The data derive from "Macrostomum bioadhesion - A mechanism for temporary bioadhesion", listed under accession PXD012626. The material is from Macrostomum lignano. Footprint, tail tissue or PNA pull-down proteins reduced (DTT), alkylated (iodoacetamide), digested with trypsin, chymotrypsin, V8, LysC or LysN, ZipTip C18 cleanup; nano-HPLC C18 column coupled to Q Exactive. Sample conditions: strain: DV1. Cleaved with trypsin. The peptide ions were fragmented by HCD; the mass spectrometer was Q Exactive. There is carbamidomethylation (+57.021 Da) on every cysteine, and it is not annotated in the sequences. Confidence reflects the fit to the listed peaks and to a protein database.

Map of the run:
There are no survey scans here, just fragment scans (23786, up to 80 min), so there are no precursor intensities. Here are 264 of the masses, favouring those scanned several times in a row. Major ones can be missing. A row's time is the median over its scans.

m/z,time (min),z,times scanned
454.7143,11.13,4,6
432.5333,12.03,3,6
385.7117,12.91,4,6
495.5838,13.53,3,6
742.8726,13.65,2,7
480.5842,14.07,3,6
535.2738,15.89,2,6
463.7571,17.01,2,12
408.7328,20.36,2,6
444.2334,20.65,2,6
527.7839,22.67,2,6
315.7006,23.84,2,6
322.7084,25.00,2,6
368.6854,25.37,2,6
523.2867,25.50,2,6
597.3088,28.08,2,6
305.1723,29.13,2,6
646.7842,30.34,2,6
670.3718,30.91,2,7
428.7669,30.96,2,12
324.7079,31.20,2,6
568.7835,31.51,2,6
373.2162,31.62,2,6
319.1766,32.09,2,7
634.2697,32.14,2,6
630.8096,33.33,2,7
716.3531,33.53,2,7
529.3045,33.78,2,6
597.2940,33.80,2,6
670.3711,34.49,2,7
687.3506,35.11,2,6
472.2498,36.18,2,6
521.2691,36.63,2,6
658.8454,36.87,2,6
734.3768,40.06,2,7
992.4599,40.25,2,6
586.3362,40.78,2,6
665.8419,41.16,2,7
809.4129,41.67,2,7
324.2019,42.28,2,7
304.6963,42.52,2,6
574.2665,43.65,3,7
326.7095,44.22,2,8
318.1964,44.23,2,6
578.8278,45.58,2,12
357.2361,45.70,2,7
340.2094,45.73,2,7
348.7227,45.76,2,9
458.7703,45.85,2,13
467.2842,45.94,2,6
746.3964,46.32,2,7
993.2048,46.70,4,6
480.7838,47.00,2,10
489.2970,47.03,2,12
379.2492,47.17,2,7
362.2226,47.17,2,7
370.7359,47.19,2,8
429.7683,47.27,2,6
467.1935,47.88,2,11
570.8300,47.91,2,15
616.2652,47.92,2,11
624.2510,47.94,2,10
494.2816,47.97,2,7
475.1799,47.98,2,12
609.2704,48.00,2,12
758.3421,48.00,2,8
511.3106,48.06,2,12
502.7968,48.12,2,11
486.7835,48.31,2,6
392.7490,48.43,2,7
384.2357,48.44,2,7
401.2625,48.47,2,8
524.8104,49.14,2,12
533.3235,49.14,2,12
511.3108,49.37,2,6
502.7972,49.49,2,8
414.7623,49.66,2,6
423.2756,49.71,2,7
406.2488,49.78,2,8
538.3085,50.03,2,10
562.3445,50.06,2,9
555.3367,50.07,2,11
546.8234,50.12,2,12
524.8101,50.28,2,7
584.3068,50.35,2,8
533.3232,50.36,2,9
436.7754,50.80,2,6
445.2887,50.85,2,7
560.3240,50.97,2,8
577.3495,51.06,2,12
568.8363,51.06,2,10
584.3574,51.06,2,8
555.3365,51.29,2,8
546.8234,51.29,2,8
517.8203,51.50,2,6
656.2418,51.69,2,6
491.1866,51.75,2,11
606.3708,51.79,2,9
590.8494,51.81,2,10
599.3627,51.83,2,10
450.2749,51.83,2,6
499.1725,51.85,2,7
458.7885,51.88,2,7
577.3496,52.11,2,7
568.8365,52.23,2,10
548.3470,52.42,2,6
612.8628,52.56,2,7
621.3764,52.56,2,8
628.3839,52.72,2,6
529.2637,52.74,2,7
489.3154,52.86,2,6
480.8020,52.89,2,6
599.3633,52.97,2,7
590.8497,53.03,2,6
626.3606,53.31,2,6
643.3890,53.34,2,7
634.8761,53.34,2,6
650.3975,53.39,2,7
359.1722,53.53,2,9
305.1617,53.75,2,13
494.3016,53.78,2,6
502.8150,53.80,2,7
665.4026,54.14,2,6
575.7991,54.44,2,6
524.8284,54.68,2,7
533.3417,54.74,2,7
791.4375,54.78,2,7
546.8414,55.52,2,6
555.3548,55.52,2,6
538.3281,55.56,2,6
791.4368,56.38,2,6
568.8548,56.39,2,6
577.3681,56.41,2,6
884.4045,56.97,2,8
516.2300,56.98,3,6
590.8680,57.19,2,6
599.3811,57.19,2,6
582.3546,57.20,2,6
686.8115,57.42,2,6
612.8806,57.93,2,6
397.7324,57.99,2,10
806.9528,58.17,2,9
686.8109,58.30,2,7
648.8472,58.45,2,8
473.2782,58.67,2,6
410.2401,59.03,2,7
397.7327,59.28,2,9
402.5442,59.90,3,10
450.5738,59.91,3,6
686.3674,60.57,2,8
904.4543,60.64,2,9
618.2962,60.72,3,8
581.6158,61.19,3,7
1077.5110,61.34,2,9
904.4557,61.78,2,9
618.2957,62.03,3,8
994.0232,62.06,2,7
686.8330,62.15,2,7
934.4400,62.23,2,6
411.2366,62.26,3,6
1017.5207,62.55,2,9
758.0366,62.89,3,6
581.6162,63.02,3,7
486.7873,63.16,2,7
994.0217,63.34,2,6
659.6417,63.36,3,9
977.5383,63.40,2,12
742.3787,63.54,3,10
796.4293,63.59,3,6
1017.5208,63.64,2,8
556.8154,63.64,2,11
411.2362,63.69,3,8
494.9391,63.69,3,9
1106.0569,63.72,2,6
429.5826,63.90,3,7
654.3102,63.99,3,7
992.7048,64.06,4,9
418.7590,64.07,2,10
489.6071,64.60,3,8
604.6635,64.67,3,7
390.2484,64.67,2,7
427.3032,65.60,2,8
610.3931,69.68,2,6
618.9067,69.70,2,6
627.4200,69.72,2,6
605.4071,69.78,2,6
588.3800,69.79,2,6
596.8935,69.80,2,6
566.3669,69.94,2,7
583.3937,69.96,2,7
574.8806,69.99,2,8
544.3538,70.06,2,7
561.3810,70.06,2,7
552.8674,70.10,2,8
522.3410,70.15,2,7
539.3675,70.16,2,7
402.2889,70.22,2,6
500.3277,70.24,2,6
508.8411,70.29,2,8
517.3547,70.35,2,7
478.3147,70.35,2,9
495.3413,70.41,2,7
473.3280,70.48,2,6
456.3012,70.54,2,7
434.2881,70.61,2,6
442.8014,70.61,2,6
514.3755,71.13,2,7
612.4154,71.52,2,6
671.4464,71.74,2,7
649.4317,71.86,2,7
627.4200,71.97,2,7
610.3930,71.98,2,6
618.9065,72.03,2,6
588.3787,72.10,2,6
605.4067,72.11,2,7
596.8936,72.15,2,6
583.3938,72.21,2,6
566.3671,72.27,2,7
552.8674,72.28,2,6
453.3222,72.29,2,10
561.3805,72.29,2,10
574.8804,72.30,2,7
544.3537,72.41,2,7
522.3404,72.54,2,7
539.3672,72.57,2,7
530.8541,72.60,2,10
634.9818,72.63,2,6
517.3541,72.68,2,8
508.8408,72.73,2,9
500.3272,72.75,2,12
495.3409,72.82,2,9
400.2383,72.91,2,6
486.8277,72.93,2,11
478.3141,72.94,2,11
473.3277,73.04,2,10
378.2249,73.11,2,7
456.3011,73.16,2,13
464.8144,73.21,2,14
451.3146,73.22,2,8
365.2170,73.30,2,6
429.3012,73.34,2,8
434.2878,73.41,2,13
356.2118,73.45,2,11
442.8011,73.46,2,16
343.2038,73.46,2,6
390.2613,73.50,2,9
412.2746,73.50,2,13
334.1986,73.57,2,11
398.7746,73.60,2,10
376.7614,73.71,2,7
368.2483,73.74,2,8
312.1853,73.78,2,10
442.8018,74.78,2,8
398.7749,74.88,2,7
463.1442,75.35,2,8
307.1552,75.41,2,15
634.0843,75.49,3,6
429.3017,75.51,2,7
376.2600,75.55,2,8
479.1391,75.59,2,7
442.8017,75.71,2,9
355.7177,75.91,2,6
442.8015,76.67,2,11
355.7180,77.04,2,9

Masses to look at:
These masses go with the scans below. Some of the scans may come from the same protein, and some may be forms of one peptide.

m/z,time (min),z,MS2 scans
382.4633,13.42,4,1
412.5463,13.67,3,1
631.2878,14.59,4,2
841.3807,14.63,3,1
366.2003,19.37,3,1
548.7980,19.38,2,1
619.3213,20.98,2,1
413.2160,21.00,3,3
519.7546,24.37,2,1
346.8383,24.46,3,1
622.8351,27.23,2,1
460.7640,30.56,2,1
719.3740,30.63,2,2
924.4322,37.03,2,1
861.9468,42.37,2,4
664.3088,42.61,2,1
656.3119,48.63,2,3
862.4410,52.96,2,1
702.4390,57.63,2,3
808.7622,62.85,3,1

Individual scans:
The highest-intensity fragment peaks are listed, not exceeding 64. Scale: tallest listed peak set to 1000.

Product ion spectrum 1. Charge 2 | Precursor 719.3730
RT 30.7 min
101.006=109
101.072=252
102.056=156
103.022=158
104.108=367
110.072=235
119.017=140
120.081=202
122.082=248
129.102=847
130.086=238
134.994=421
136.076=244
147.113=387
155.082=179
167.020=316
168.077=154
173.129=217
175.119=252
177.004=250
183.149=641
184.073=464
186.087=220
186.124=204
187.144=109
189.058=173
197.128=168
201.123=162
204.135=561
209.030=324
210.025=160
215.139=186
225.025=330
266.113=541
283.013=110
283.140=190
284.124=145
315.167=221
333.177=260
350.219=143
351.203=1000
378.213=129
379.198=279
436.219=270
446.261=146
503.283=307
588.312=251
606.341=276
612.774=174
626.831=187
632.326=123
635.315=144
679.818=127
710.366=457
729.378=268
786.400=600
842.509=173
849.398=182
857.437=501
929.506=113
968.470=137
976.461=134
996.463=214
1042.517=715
Marked peaks: 147.113 y1 | 204.135 y2 | 333.177 y3 | 446.261 y4 | 503.283 y5 | 632.326 y6 | 729.378 y7 | 786.400 y8 | 857.437 y9 | 1042.517 y11 | 626.831 y13++ | 186.087 b2 | 283.140 b3 | 129.102 y1-H2O | 130.086 y1-NH3 | 186.124 y2-H2O | 315.167 y3-H2O | 968.470 y10-NH3 | 168.077 b2-H2O | 266.113 b3-NH3 | 378.213 b4-H2O | 379.198 b4-NH3 | 436.219 b5-NH3 | 635.315 b7-NH3 | 101.072 a1 | 710.366 parent-H2O++ | 155.082 int(GP) | 284.124 int(GPE) | 102.056 imm. E
Proposed sequence: QGPIGQAGPEGLEGK
Confidence: 99%
Protein: Fibrillar collagen NC1 domain-containing protein (A0A1I8FY96)

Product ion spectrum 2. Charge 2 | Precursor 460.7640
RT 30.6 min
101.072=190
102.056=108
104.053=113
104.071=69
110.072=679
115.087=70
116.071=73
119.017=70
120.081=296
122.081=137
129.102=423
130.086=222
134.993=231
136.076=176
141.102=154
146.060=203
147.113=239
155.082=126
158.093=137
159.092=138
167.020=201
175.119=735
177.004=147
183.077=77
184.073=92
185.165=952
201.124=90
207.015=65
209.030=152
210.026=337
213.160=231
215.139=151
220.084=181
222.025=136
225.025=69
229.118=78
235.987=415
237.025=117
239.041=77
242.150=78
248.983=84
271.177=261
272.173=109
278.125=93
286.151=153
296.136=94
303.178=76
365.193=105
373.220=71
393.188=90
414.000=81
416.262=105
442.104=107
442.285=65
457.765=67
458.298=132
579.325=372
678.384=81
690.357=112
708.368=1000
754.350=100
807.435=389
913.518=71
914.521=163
Marked peaks: 175.119 y1 | 303.178 y2 | 416.262 y3 | 579.325 y4 | 708.368 y5 | 807.435 y6 | 213.160 b2 | 158.093 y1-NH3 | 286.151 y2-NH3 | 690.357 y5-H2O | 185.165 a2 | 101.072 imm. Q | 102.056 imm. E | 136.076 imm. Y
Proposed sequence: IVEYLQR
Confidence: 95%
Protein: Uncharacterized protein (BOX15_Mlig003161g10, A0A267E4Y0)

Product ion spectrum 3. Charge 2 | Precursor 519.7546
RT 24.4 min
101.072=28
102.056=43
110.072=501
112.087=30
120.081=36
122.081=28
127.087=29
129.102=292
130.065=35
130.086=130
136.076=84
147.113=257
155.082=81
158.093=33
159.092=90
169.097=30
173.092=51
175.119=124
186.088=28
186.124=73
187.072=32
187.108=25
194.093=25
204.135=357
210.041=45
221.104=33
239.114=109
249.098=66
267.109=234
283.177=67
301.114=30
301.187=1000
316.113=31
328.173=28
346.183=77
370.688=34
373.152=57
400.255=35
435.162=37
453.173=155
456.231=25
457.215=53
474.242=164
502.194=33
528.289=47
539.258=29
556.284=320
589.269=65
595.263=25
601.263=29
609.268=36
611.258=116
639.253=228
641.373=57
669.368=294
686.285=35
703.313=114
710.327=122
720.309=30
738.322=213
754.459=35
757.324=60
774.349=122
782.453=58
Marked peaks: 147.113 y1 | 204.135 y2 | 301.187 y3 | 400.255 y4 | 267.109 b2 | 453.173 b4 | 639.253 b5 | 738.322 b6 | 129.102 y1-H2O | 130.086 y1-NH3 | 186.124 y2-H2O | 187.108 y2-NH3 | 283.177 y3-H2O | 249.098 b2-H2O | 435.162 b4-H2O | 720.309 b6-H2O | 239.114 a2 | 611.258 a5 | 710.327 a6 | 127.087 int(PG-CO) | 155.082 int(PG) | 187.072 int(EG) | 316.113 int(EGE) | 373.152 int(GEW) | 502.194 int(EGEW) | 102.056 imm. E | 110.072 imm. H | 159.092 imm. W
Proposed sequence: HEGEWVPGK
Confidence: 99%
Protein: Uncharacterized protein (BOX15_Mlig012514g1, A0A267FQT9)
Probably mixed in: NGRVEIIANDQGNR [z=3] - 175.119 y1 | 328.173 b3 | 346.183 y3 | 474.242 y4 | 556.284 b5 | 589.269 y5 | 669.368 b6 | 703.313 y6 | 774.349 y7 | 782.453 b7

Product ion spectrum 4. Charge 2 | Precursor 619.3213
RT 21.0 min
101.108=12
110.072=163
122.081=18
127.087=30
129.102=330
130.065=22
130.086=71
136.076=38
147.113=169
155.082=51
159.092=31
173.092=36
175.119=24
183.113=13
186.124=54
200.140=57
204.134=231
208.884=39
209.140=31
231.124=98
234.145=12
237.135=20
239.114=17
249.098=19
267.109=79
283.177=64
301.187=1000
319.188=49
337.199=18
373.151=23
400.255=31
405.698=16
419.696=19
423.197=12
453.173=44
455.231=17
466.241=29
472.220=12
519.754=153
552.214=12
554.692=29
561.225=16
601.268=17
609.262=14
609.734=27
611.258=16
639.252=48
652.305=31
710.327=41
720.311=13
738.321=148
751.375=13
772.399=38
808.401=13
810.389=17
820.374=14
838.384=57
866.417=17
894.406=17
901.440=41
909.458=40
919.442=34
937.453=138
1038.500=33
Relative to scan 3, the neutral mass is about 199.13 Da heavier. The peaks in common include that scan's y1, y2, y3 and y4. Shifted by that mass: that scan's b2 to 466.241 (b4 here), b4 to 652.305 (b6 here), b5 to 838.384 (b7 here), b6 to 937.453 (b8 here).
Marked peaks: 147.113 y1 | 204.134 y2 | 301.187 y3 | 400.255 y4 | 772.399 y7 | 901.440 y8 | 1038.500 y9 | 519.754 y9++ | 200.140 b2 | 337.199 b3 | 466.241 b4 | 652.305 b6 | 838.384 b7 | 419.696 b7++ | 937.453 b8 | 129.102 y1-H2O | 130.086 y1-NH3 | 186.124 y2-H2O | 283.177 y3-H2O | 183.113 b2-NH3 | 319.188 b3-H2O | 820.374 b7-H2O | 919.442 b8-H2O | 810.389 a7 | 909.458 a8 | 127.087 int(PG-CO) | 155.082 int(PG) | 239.114 int(HE-CO) | 249.098 int(HE-H2O) | 267.109 int(HE) | 373.151 int(GEW) | 453.173 int(HEGE) | 472.220 int(GEWV) | 101.108 imm. K | 110.072 imm. H | 159.092 imm. W
Proposed sequence: AKHEGEWVPGK
Confidence: 99%
Protein: Uncharacterized protein (BOX15_Mlig012514g1, A0A267FQT9)

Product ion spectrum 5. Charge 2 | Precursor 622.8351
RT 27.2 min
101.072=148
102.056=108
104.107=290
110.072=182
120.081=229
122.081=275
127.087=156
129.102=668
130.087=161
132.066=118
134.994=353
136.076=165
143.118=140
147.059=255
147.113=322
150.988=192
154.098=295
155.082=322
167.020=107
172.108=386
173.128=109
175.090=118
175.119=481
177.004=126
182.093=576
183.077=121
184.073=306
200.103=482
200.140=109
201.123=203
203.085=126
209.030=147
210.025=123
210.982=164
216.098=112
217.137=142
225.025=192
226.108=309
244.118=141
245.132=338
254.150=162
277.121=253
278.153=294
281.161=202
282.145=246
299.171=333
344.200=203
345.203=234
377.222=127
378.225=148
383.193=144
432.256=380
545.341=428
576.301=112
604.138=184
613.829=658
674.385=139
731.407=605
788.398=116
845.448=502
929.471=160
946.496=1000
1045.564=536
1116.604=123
Marked peaks: 175.119 y1 | 432.256 y4 | 545.341 y5 | 674.385 y6 | 731.407 y7 | 845.448 y8 | 946.496 y9 | 1045.564 y10 | 1116.604 y11 | 200.103 b2 | 299.171 b3 | 929.471 y9-NH3 | 182.093 b2-H2O | 183.077 b2-NH3 | 281.161 b3-H2O | 282.145 b3-NH3 | 383.193 b4-NH3 | 101.072 a1 | 172.108 a2 | 613.829 parent-H2O++ | 173.128 int(VT-CO) | 201.123 int(VT) | 216.098 int(TN) | 102.056 imm. E
Proposed sequence: QAVTNGELGTVR
Confidence: 99%
Protein: Trans-1,2-dihydrobenzene-1,2-diol dehydrogenase (BOX15_Mlig012888g2, A0A267E950)

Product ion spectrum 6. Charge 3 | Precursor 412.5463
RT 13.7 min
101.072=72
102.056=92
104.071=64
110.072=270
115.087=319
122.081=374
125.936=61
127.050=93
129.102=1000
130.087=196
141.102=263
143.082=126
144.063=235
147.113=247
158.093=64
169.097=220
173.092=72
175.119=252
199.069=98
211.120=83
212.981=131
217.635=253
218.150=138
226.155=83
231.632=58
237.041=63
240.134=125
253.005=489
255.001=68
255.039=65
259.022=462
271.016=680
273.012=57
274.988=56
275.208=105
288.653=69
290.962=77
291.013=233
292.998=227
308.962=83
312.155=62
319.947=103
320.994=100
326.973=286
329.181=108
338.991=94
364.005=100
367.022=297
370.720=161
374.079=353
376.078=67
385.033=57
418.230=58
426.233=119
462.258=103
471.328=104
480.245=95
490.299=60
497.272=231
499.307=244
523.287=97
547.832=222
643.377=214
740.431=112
Marked peaks: 175.119 y1 | 462.258 b4 | 231.632 b4++ | 288.653 b5++ | 158.093 y1-NH3 | 211.120 b2-NH3 | 102.056 imm. E | 110.072 imm. H
Proposed sequence: ARPHNENELR
Confidence: 50%
Could also be: anything else - 50%
Protein: Uncharacterized protein (BOX15_Mlig022116g3, A0A267DVH2), if the peptide is right

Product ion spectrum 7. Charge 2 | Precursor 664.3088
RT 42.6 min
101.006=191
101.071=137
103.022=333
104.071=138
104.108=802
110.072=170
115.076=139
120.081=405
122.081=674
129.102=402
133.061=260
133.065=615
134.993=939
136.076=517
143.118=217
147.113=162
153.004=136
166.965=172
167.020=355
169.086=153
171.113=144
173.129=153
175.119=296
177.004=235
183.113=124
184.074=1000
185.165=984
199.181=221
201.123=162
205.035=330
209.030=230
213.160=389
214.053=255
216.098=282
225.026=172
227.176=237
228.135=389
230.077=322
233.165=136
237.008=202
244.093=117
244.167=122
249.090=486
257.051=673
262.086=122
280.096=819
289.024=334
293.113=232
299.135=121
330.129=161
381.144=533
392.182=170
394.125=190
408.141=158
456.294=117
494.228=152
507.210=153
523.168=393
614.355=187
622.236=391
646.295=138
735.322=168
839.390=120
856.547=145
Marked peaks: 133.061 y1 | 280.096 y2 | 381.144 y3 | 494.228 y4 | 213.160 b2 | 735.322 b6 | 216.098 y2-CH4SO | 262.086 y2-H2O | 185.165 a2 | 136.076 imm. Y
Proposed sequence: IVDDYEVLTM[Oxidation]N
Confidence: 99%
Protein: Uncharacterized protein (BOX15_Mlig012514g1, A0A267FQT9)

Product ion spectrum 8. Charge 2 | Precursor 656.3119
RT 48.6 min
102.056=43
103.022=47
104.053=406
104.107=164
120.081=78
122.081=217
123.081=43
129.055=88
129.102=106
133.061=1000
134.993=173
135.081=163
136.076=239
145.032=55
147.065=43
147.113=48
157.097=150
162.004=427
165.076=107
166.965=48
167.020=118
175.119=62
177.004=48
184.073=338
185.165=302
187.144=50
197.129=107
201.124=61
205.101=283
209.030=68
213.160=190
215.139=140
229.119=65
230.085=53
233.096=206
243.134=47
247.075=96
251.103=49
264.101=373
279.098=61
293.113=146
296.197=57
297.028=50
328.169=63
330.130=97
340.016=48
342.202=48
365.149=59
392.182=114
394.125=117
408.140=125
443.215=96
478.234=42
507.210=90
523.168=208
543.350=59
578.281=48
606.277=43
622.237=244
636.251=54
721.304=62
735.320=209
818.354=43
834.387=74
Compared with scan 7, the neutral mass is about 15.99 Da lighter. Recurring here: scan 7's b2, b6 and y1. Moved by the same mass: scan 7's y2 to 264.101, y3 to 365.149, y4 to 478.234.
Marked peaks: 133.061 y1 | 264.101 y2 | 365.149 y3 | 478.234 y4 | 213.160 b2 | 443.215 b4 | 606.277 b5 | 735.320 b6 | 834.387 b7 | 247.075 y2-NH3 | 185.165 a2 | 578.281 a5 | 330.130 int(VDD) | 342.202 int(EVL) | 392.182 int(YEV) | 394.125 int(DDY) | 408.140 int(DYE) | 507.210 int(DYEV) | 523.168 int(DDYE) | 102.056 imm. E | 104.053 imm. M | 136.076 imm. Y
Proposed sequence: IVDDYEVLTMN
Confidence: 99%
Protein: Uncharacterized protein (BOX15_Mlig012514g1, A0A267FQT9)

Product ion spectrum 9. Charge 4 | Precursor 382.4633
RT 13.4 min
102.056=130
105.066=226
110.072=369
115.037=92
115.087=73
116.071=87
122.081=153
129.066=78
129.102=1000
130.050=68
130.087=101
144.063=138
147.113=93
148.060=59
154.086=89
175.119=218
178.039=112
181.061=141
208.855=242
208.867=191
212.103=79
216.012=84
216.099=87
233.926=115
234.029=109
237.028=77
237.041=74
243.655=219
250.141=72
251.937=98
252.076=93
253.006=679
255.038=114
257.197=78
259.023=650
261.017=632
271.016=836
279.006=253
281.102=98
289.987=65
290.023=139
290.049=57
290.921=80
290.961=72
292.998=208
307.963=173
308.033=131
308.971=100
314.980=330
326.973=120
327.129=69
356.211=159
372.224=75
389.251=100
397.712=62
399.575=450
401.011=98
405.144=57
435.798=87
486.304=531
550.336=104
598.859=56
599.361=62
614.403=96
Marked peaks: 175.119 y1 | 389.251 y3 | 486.304 y4 | 243.655 y4++ | 614.403 y5 | 435.798 y7++ | 550.336 y9++ | 598.859 y10++ | 399.575 y10+++ | 216.099 b2 | 372.224 y3-NH3 | 599.361 y10++ isotope
Proposed sequence: SQDPNDKKKPTLR
Confidence: 99%
Protein: Intraflagellar transport protein 81 homolog (A0A1I8GTR3)

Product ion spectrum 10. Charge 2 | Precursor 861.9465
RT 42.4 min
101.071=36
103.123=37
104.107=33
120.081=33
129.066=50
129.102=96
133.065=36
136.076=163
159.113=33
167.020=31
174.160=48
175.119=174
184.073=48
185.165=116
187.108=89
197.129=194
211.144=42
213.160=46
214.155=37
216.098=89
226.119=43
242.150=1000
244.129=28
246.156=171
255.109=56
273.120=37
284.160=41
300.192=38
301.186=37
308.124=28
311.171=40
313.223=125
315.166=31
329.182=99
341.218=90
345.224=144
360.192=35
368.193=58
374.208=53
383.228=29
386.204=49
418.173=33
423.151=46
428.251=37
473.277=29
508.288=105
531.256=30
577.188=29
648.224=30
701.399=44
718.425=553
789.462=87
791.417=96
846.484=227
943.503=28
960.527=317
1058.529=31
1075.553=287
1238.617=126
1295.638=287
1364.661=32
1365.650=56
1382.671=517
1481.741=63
Marked peaks: 175.119 y1 | 246.156 y2 | 345.224 y3 | 508.288 y4 | 718.425 y6 | 789.462 y7 | 846.484 y8 | 960.527 y9 | 1075.553 y10 | 1238.617 y11 | 1295.638 y12 | 1382.671 y13 | 1481.741 y14 | 129.066 b2 | 242.150 b3 | 341.218 b4 | 428.251 b5 | 701.399 y6-NH3 | 943.503 y9-NH3 | 1058.529 y10-NH3 | 1364.661 y13-H2O | 1365.650 y13-NH3 | 101.071 a2 | 214.155 a3 | 313.223 a4 | 159.113 int(VS-CO) | 185.165 int(LV-CO) | 187.108 int(VS) | 211.144 int(PL) | 213.160 int(LV) | 226.119 int(GAP) | 244.129 int(VSG) | 300.192 int(LVS) | 308.124 int(SGY) | 374.208 int(PLY) | 423.151 int(SGYD) | 473.277 int(PLYV) | 136.076 imm. Y
Proposed sequence: GALVSGYDNGAPLYVAR
Confidence: 99%
Protein: Uncharacterized protein (BOX15_Mlig012514g1, A0A267FQT9)

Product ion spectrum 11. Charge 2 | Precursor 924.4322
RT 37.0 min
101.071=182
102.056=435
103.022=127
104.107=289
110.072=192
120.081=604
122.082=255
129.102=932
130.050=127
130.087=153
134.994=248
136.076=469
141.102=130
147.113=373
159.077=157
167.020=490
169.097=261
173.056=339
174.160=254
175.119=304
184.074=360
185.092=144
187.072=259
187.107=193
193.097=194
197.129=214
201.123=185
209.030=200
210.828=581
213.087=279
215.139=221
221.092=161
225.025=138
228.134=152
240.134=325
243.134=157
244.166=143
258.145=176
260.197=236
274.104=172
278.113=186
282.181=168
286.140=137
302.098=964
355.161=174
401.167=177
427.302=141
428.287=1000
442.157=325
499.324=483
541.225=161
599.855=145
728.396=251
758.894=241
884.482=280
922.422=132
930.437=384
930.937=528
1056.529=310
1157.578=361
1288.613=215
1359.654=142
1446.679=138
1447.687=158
Marked peaks: 147.113 y1 | 260.197 y2 | 428.287 y4 | 499.324 y5 | 728.396 y7 | 884.482 y9 | 1056.529 y11 | 1157.578 y12 | 1288.613 y13 | 1359.654 y14 | 1446.679 y15 | 173.056 b2 | 302.098 b3 | 401.167 b4 | 129.102 y1-H2O | 130.087 y1-NH3 | 541.225 b6-H2O | 274.104 a3 | 240.134 int(APA) | 258.145 int(VSA) | 282.181 int(PAL) | 286.140 int(GEV) | 355.161 int(DAPA) | 102.056 imm. E | 1447.687 y15 isotope
Proposed sequence: DGEVSAMTGDGVNDAPALK at M+1
Confidence: 99%
Protein: Uncharacterized protein (BOX15_Mlig003161g10, A0A267E4Y0)

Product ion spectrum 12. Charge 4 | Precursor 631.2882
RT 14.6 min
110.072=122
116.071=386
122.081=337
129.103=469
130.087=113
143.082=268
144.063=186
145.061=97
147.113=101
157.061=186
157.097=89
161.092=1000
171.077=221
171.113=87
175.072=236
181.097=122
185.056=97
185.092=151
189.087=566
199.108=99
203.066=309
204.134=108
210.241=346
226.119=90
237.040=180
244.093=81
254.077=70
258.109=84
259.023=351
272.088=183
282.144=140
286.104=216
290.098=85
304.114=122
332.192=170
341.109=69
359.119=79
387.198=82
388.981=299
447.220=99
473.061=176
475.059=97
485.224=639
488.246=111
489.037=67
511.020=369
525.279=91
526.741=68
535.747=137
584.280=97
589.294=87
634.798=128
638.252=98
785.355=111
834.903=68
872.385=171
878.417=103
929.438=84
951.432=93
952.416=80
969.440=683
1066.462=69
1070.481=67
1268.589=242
Marked peaks: 147.113 y1 | 204.134 y2 | 332.192 y4 | 447.220 y5 | 584.280 y6 | 785.355 y8 | 872.385 y9 | 969.440 y10 | 485.224 y10++ | 1070.481 y11 | 535.747 y11++ | 1268.589 y13 | 634.798 y13++ | 834.903 y17++ | 878.417 y18++ | 189.087 b2 | 304.114 b3 | 129.103 y1-H2O | 130.087 y1-NH3 | 951.432 y10-H2O | 952.416 y10-NH3 | 526.741 y11-H2O++ | 171.077 b2-H2O | 286.104 b3-H2O | 161.092 a2 | 145.061 int(SG) | 157.061 int(SS-H2O) | 157.097 int(PS-CO) | 171.113 int(TP-CO) | 175.072 int(SS) | 181.097 int(TP-H2O) | 185.056 int(SD-H2O) | 185.092 int(PS) | 199.108 int(TP) | 203.066 int(SD) | 244.093 int(DGA) | 272.088 int(SDS-H2O) | 290.098 int(SDS) | 387.198 int(SGNK) | 638.252 int(PSSNHD) | 110.072 imm. H
Proposed sequence: TSDSSSTTSGNKTPTTPSSNHDGAGK
Confidence: 99%
Protein: non-specific serine/threonine protein kinase (A0A1I8ILC7)

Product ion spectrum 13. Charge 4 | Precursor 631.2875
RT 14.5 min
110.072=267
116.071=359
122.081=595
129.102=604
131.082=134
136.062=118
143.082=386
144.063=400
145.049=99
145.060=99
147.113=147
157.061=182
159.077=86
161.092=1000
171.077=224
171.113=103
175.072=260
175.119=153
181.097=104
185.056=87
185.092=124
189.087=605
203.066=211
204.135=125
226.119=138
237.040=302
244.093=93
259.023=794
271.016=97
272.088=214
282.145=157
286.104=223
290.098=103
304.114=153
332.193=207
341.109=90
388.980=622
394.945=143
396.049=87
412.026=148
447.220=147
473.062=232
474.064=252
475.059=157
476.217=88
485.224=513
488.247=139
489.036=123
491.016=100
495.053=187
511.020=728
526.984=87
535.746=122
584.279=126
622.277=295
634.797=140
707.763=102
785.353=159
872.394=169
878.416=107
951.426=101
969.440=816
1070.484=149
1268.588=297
Same precursor as scan 12 and at about the same time. Shared peaks include scan 12's y9, y10, y10++, y11, y11++, y13, y13++ and y18++.
Marked peaks: 147.113 y1 | 204.135 y2 | 332.193 y4 | 447.220 y5 | 584.279 y6 | 785.353 y8 | 872.394 y9 | 969.440 y10 | 485.224 y10++ | 1070.484 y11 | 535.746 y11++ | 1268.588 y13 | 634.797 y13++ | 878.416 y18++ | 189.087 b2 | 304.114 b3 | 129.102 y1-H2O | 951.426 y10-H2O | 476.217 y10-H2O++ | 171.077 b2-H2O | 286.104 b3-H2O | 161.092 a2 | 244.093 int(DGA) | 272.088 int(SDS-H2O) | 290.098 int(SDS) | 110.072 imm. H
Proposed sequence: TSDSSSTTSGNKTPTTPSSNHDGAGK
Confidence: 99%
Protein: non-specific serine/threonine protein kinase (A0A1I8ILC7)

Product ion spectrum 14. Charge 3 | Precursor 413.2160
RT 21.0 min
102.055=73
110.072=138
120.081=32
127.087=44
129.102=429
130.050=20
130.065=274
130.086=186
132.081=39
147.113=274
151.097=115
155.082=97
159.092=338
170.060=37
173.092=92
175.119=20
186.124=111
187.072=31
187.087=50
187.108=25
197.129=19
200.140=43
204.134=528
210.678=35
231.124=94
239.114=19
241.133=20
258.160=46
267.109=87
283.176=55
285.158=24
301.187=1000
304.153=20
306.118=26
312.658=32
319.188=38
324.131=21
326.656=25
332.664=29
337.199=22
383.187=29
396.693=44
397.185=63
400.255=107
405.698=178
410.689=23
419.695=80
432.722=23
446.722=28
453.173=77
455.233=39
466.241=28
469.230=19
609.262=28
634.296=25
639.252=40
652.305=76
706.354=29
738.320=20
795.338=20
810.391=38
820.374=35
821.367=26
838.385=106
The same neutral mass as scan 4, in a different charge state and at about the same time. The peaks in common include scan 4's b4, b6, b7, b7++, y1, y2, y3 and y4.
Marked peaks: 147.113 y1 | 204.134 y2 | 301.187 y3 | 151.097 y3++ | 400.255 y4 | 200.140 b2 | 337.199 b3 | 466.241 b4 | 652.305 b6 | 326.656 b6++ | 838.385 b7 | 419.695 b7++ | 469.230 b8++ | 129.102 y1-H2O | 130.086 y1-NH3 | 186.124 y2-H2O | 187.108 y2-NH3 | 283.176 y3-H2O | 285.158 y5-NH3++ | 319.188 b3-H2O | 634.296 b6-H2O | 820.374 b7-H2O | 410.689 b7-H2O++ | 810.391 a7 | 127.087 int(PG-CO) | 155.082 int(PG) | 187.072 int(EG) | 197.129 int(VP) | 239.114 int(HE-CO) | 267.109 int(HE) | 306.118 int(HEG-H2O) | 324.131 int(HEG) | 453.173 int(HEGE) | 102.055 imm. E | 110.072 imm. H | 159.092 imm. W
Proposed sequence: AKHEGEWVPGK
Confidence: 99%
Protein: Uncharacterized protein (BOX15_Mlig012514g1, A0A267FQT9)

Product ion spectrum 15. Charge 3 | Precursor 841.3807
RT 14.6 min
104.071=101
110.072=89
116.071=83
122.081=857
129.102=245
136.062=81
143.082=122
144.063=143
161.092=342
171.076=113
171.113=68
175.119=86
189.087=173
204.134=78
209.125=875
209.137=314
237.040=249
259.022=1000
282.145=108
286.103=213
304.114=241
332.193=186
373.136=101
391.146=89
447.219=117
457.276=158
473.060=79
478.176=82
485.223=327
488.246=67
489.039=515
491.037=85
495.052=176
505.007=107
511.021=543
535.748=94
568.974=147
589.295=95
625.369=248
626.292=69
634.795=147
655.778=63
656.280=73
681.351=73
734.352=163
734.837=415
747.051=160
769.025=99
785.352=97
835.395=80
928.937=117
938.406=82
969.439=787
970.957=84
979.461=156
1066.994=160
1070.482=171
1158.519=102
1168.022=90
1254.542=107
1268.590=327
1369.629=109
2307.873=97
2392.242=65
Same neutral mass as scan 13, at another charge and at about the same time. Recurring here: that scan's y5, y8, y10, y10++, y11, y11++, y13 and y13++.
Marked peaks: 204.134 y2 | 332.193 y4 | 447.219 y5 | 785.352 y8 | 969.439 y10 | 485.223 y10++ | 1070.482 y11 | 535.748 y11++ | 1268.590 y13 | 634.795 y13++ | 1369.629 y14 | 928.937 y19++ | 979.461 y20++ | 189.087 b2 | 304.114 b3 | 391.146 b4 | 478.176 b5 | 1254.542 b13 | 129.102 y1-H2O | 970.957 y20-NH3++ | 1158.519 y24-H2O++ | 171.076 b2-H2O | 286.103 b3-H2O | 373.136 b4-H2O | 161.092 a2 | 110.072 imm. H
Proposed sequence: TSDSSSTTSGNKTPTTPSSNHDGAGK
Confidence: 99%
Protein: non-specific serine/threonine protein kinase (A0A1I8ILC7)

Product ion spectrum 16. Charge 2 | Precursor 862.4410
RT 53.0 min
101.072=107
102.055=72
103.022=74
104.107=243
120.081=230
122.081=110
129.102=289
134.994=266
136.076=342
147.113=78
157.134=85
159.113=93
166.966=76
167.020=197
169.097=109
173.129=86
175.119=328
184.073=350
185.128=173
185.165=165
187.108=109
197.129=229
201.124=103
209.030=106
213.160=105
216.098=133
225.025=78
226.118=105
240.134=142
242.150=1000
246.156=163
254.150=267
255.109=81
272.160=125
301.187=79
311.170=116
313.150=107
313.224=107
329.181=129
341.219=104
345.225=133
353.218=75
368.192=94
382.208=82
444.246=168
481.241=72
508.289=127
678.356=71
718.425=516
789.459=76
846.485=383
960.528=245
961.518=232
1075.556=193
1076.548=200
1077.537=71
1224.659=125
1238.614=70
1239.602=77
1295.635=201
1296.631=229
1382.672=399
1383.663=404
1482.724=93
Relative to scan 10, the neutral mass is about 0.99 Da heavier. Recurring here: scan 10's b4, y1, y2, y3, y4, y6, y7 and y8. Shifted by that mass: scan 10's y9 to 961.518, y10 to 1076.548, y11 to 1239.602, y12 to 1296.631, y13 to 1383.663.
Marked peaks: 175.119 y1 | 246.156 y2 | 345.225 y3 | 508.289 y4 | 718.425 y6 | 789.459 y7 | 846.485 y8 | 961.518 y9 | 1076.548 y10 | 1239.602 y11 | 1296.631 y12 | 1383.663 y13 | 1482.724 y14 | 242.150 b3 | 341.219 b4 | 101.072 a2 | 313.224 a4 | 157.134 int(AL-CO) | 159.113 int(VS-CO) | 169.097 int(AP) | 185.128 int(AL) | 185.165 int(LV-CO) | 187.108 int(VS) | 213.160 int(LV) | 226.118 int(GAP) | 136.076 imm. Y
Proposed sequence: GALVSGYDN[Deamidated]GAPLYVAR
Confidence: 85%
Could also be: anything else - 15%
Protein: Uncharacterized protein (BOX15_Mlig012514g1, A0A267FQT9)

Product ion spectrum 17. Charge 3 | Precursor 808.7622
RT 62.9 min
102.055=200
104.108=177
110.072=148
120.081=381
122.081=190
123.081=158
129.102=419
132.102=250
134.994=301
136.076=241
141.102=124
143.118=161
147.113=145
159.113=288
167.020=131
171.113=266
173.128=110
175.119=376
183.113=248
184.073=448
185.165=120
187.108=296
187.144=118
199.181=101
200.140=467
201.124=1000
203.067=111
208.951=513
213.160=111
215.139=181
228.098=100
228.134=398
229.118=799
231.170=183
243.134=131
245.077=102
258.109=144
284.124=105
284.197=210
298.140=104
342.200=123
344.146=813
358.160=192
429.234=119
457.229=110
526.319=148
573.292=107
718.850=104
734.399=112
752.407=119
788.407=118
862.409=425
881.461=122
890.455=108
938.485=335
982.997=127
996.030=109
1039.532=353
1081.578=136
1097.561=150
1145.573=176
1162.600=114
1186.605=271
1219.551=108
Marked peaks: none made
Proposed sequence: no peptide assigned
Part of the spectrum fits: SSAGEFTGFNFQGLR [z=2] - 175.119 y1 | 734.399 y6 | 881.461 y7 | 938.485 y8 | 1039.532 y9 | 1186.605 y10

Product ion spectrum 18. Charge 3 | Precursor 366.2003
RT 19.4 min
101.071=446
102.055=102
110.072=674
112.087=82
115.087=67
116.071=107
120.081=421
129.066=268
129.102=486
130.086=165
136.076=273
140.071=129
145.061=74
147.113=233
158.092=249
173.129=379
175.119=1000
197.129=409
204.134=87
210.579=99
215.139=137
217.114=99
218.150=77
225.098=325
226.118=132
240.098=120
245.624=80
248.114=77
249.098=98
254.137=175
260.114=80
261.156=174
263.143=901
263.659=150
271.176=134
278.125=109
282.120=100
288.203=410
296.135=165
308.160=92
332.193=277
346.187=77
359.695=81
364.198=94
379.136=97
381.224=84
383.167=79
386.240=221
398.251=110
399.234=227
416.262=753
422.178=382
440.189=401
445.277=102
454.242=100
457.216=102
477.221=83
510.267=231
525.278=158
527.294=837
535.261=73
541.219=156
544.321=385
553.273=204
Marked peaks: 175.119 y1 | 288.203 y2 | 416.262 y3 | 544.321 y4 | 296.135 b3 | 383.167 b4 | 440.189 b5 | 553.273 b6 | 158.092 y1-NH3 | 271.176 y2-NH3 | 398.251 y3-H2O | 399.234 y3-NH3 | 527.294 y4-NH3 | 278.125 b3-H2O | 422.178 b5-H2O | 535.261 b6-H2O | 525.278 a6 | 145.061 int(SG) | 225.098 int(SH) | 282.120 int(HSG) | 101.071 imm. Q | 110.072 imm. H | 112.087 imm. R-NH3
Proposed sequence: ASHSGIQQIR
Confidence: 99%
Protein: Uncharacterized protein (BOX15_Mlig003161g10, A0A267E4Y0)

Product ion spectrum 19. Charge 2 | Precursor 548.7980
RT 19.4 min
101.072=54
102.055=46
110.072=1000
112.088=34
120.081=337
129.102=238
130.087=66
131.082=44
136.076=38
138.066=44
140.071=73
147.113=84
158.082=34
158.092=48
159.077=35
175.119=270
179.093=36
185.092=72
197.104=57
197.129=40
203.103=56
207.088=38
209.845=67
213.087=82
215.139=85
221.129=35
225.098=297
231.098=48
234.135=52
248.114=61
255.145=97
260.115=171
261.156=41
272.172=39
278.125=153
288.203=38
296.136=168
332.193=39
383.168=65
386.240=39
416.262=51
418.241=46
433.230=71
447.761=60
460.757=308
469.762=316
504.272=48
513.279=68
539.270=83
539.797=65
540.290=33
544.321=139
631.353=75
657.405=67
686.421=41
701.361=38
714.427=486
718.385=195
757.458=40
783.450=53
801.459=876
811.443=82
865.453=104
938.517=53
The same neutral mass as scan 18, at another charge and at about the same time. The peaks in common include that scan's b3, b4, y1, y2, y3 and y4.
Marked peaks: 175.119 y1 | 288.203 y2 | 416.262 y3 | 544.321 y4 | 657.405 y5 | 714.427 y6 | 801.459 y7 | 938.517 y8 | 469.762 y8++ | 513.279 y9++ | 159.077 b2 | 296.136 b3 | 383.168 b4 | 158.092 y1-NH3 | 783.450 y7-H2O | 460.757 y8-H2O++ | 504.272 y9-H2O++ | 278.125 b3-H2O | 131.082 a2 | 539.797 parent-H2O++ | 197.104 int(SH-CO) | 207.088 int(SH-H2O) | 225.098 int(SH) | 101.072 imm. Q | 110.072 imm. H | 112.088 imm. R-NH3
Proposed sequence: ASHSGIQQIR
Confidence: 99%
Protein: Uncharacterized protein (BOX15_Mlig003161g10, A0A267E4Y0)

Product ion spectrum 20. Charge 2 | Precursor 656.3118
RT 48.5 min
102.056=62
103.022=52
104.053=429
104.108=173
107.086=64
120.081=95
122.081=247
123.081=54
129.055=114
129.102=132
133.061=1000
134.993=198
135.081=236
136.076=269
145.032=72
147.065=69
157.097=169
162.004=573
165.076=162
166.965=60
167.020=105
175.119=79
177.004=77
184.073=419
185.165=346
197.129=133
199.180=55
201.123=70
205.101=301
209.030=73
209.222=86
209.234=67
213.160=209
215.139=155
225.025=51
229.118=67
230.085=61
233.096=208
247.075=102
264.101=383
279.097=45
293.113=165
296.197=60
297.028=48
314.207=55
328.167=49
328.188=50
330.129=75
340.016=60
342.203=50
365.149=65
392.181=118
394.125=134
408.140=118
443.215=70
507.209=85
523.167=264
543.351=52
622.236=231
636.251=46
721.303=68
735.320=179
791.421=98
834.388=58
The same precursor as scan 8 and at about the same time. The peaks in common include that scan's b2, b4, b6, b7, y1, y2 and y3.
Marked peaks: 133.061 y1 | 264.101 y2 | 365.149 y3 | 213.160 b2 | 328.188 b3 | 443.215 b4 | 735.320 b6 | 834.388 b7 | 247.075 y2-NH3 | 185.165 a2 | 296.197 int(VLT-H2O) | 314.207 int(VLT) | 330.129 int(VDD) | 342.203 int(EVL) | 392.181 int(YEV) | 394.125 int(DDY) | 408.140 int(DYE) | 507.209 int(DYEV) | 523.167 int(DDYE) | 102.056 imm. E | 104.053 imm. M | 136.076 imm. Y
Proposed sequence: IVDDYEVLTMN
Confidence: 99%
Protein: Uncharacterized protein (BOX15_Mlig012514g1, A0A267FQT9)

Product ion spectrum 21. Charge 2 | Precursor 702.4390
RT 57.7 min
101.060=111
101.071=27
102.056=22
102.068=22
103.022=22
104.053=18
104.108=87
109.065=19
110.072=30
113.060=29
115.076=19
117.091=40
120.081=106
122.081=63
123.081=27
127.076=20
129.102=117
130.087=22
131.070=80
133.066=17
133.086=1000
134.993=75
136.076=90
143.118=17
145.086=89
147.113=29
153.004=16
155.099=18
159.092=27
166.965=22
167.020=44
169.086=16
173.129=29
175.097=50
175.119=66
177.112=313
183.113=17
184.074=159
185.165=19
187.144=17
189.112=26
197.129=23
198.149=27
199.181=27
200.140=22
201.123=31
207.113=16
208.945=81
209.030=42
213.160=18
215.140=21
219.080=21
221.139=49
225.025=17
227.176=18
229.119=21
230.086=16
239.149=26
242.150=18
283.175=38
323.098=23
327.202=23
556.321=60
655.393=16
Marked peaks: none made
Proposed sequence: not identified

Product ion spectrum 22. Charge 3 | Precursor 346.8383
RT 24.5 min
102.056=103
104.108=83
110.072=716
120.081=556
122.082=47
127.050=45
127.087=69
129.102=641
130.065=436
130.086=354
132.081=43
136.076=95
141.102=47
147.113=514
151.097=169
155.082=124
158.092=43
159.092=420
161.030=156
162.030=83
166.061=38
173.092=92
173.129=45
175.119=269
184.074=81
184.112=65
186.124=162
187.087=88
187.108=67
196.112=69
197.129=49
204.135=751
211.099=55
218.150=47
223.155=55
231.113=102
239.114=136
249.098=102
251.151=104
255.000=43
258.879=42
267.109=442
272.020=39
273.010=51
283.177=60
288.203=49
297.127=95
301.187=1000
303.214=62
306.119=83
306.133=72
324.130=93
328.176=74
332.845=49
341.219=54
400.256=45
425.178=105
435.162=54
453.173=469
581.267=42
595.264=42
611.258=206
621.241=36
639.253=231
The same neutral mass as scan 3, in a different charge state and at about the same time. Shared peaks include that scan's b2, b4, b5, y1, y2, y3 and y4.
Marked peaks: 147.113 y1 | 204.135 y2 | 301.187 y3 | 151.097 y3++ | 400.256 y4 | 267.109 b2 | 324.130 b3 | 453.173 b4 | 639.253 b5 | 129.102 y1-H2O | 130.086 y1-NH3 | 186.124 y2-H2O | 187.108 y2-NH3 | 283.177 y3-H2O | 249.098 b2-H2O | 306.119 b3-H2O | 435.162 b4-H2O | 621.241 b5-H2O | 239.114 a2 | 425.178 a4 | 611.258 a5 | 127.087 int(PG-CO) | 155.082 int(PG) | 197.129 int(VP) | 102.056 imm. E | 110.072 imm. H | 159.092 imm. W
Proposed sequence: HEGEWVPGK
Confidence: 99%
Protein: Uncharacterized protein (BOX15_Mlig012514g1, A0A267FQT9)

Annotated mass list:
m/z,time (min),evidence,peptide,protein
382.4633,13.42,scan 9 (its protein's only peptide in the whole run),SQDPNDKKKPTLR,Intraflagellar transport protein 81 homolog (A0A1I8GTR3) (rests on one peptide)
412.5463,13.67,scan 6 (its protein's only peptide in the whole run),ARPHNENELR (only a guess),"Uncharacterized protein (A0A267DVH2), if the peptide is right (rests on one peptide)"
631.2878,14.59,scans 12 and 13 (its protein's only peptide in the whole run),TSDSSSTTSGNKTPTTPSSNHDGAGK,non-specific serine/threonine protein kinase (A0A1I8ILC7) (rests on one peptide)
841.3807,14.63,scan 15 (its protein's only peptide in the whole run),TSDSSSTTSGNKTPTTPSSNHDGAGK,non-specific serine/threonine protein kinase (A0A1I8ILC7) (rests on one peptide)
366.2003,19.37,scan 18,ASHSGIQQIR,Uncharacterized protein (A0A267E4Y0)
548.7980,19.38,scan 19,ASHSGIQQIR,Uncharacterized protein (A0A267E4Y0)
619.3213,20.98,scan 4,AKHEGEWVPGK,Uncharacterized protein (A0A267FQT9)
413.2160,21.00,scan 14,AKHEGEWVPGK,Uncharacterized protein (A0A267FQT9)
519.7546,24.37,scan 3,HEGEWVPGK,Uncharacterized protein (A0A267FQT9)
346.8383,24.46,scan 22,HEGEWVPGK,Uncharacterized protein (A0A267FQT9)
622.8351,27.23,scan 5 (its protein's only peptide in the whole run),QAVTNGELGTVR,"Trans-1,2-dihydrobenzene-1,2-diol dehydrogenase (A0A267E950) (rests on one peptide)"
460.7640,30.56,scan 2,IVEYLQR,Uncharacterized protein (A0A267E4Y0)
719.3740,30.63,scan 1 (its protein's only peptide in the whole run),QGPIGQAGPEGLEGK,Fibrillar collagen NC1 domain-containing protein (A0A1I8FY96) (rests on one peptide)
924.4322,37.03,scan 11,DGEVSAMTGDGVNDAPALK at M+1,Uncharacterized protein (A0A267E4Y0)
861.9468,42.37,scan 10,GALVSGYDNGAPLYVAR,Uncharacterized protein (A0A267FQT9)
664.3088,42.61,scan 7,IVDDYEVLTM[Oxidation]N,Uncharacterized protein (A0A267FQT9)
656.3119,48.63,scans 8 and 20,IVDDYEVLTMN,Uncharacterized protein (A0A267FQT9)
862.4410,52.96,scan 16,GALVSGYDN[Deamidated]GAPLYVAR,Uncharacterized protein (A0A267FQT9)
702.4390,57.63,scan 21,"probably a PEG-type polymer or detergent, one of a series with steps of C2H4O",-
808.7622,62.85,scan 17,unknown,-

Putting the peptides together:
- Scans 2, 11, 18 and 19: 3 peptides of Uncharacterized protein (BOX15_Mlig003161g10, A0A267E4Y0). These scans cover residues 133-142 and 687-712 of its 1020 residues.
- Scans 3, 4, 7, 8, 10, 14, 16, 20 and 22: 4 peptides of Uncharacterized protein (BOX15_Mlig012514g1, A0A267FQT9). These scans cover residues 42-52, 102-118 and 148-158 of its 158 residues.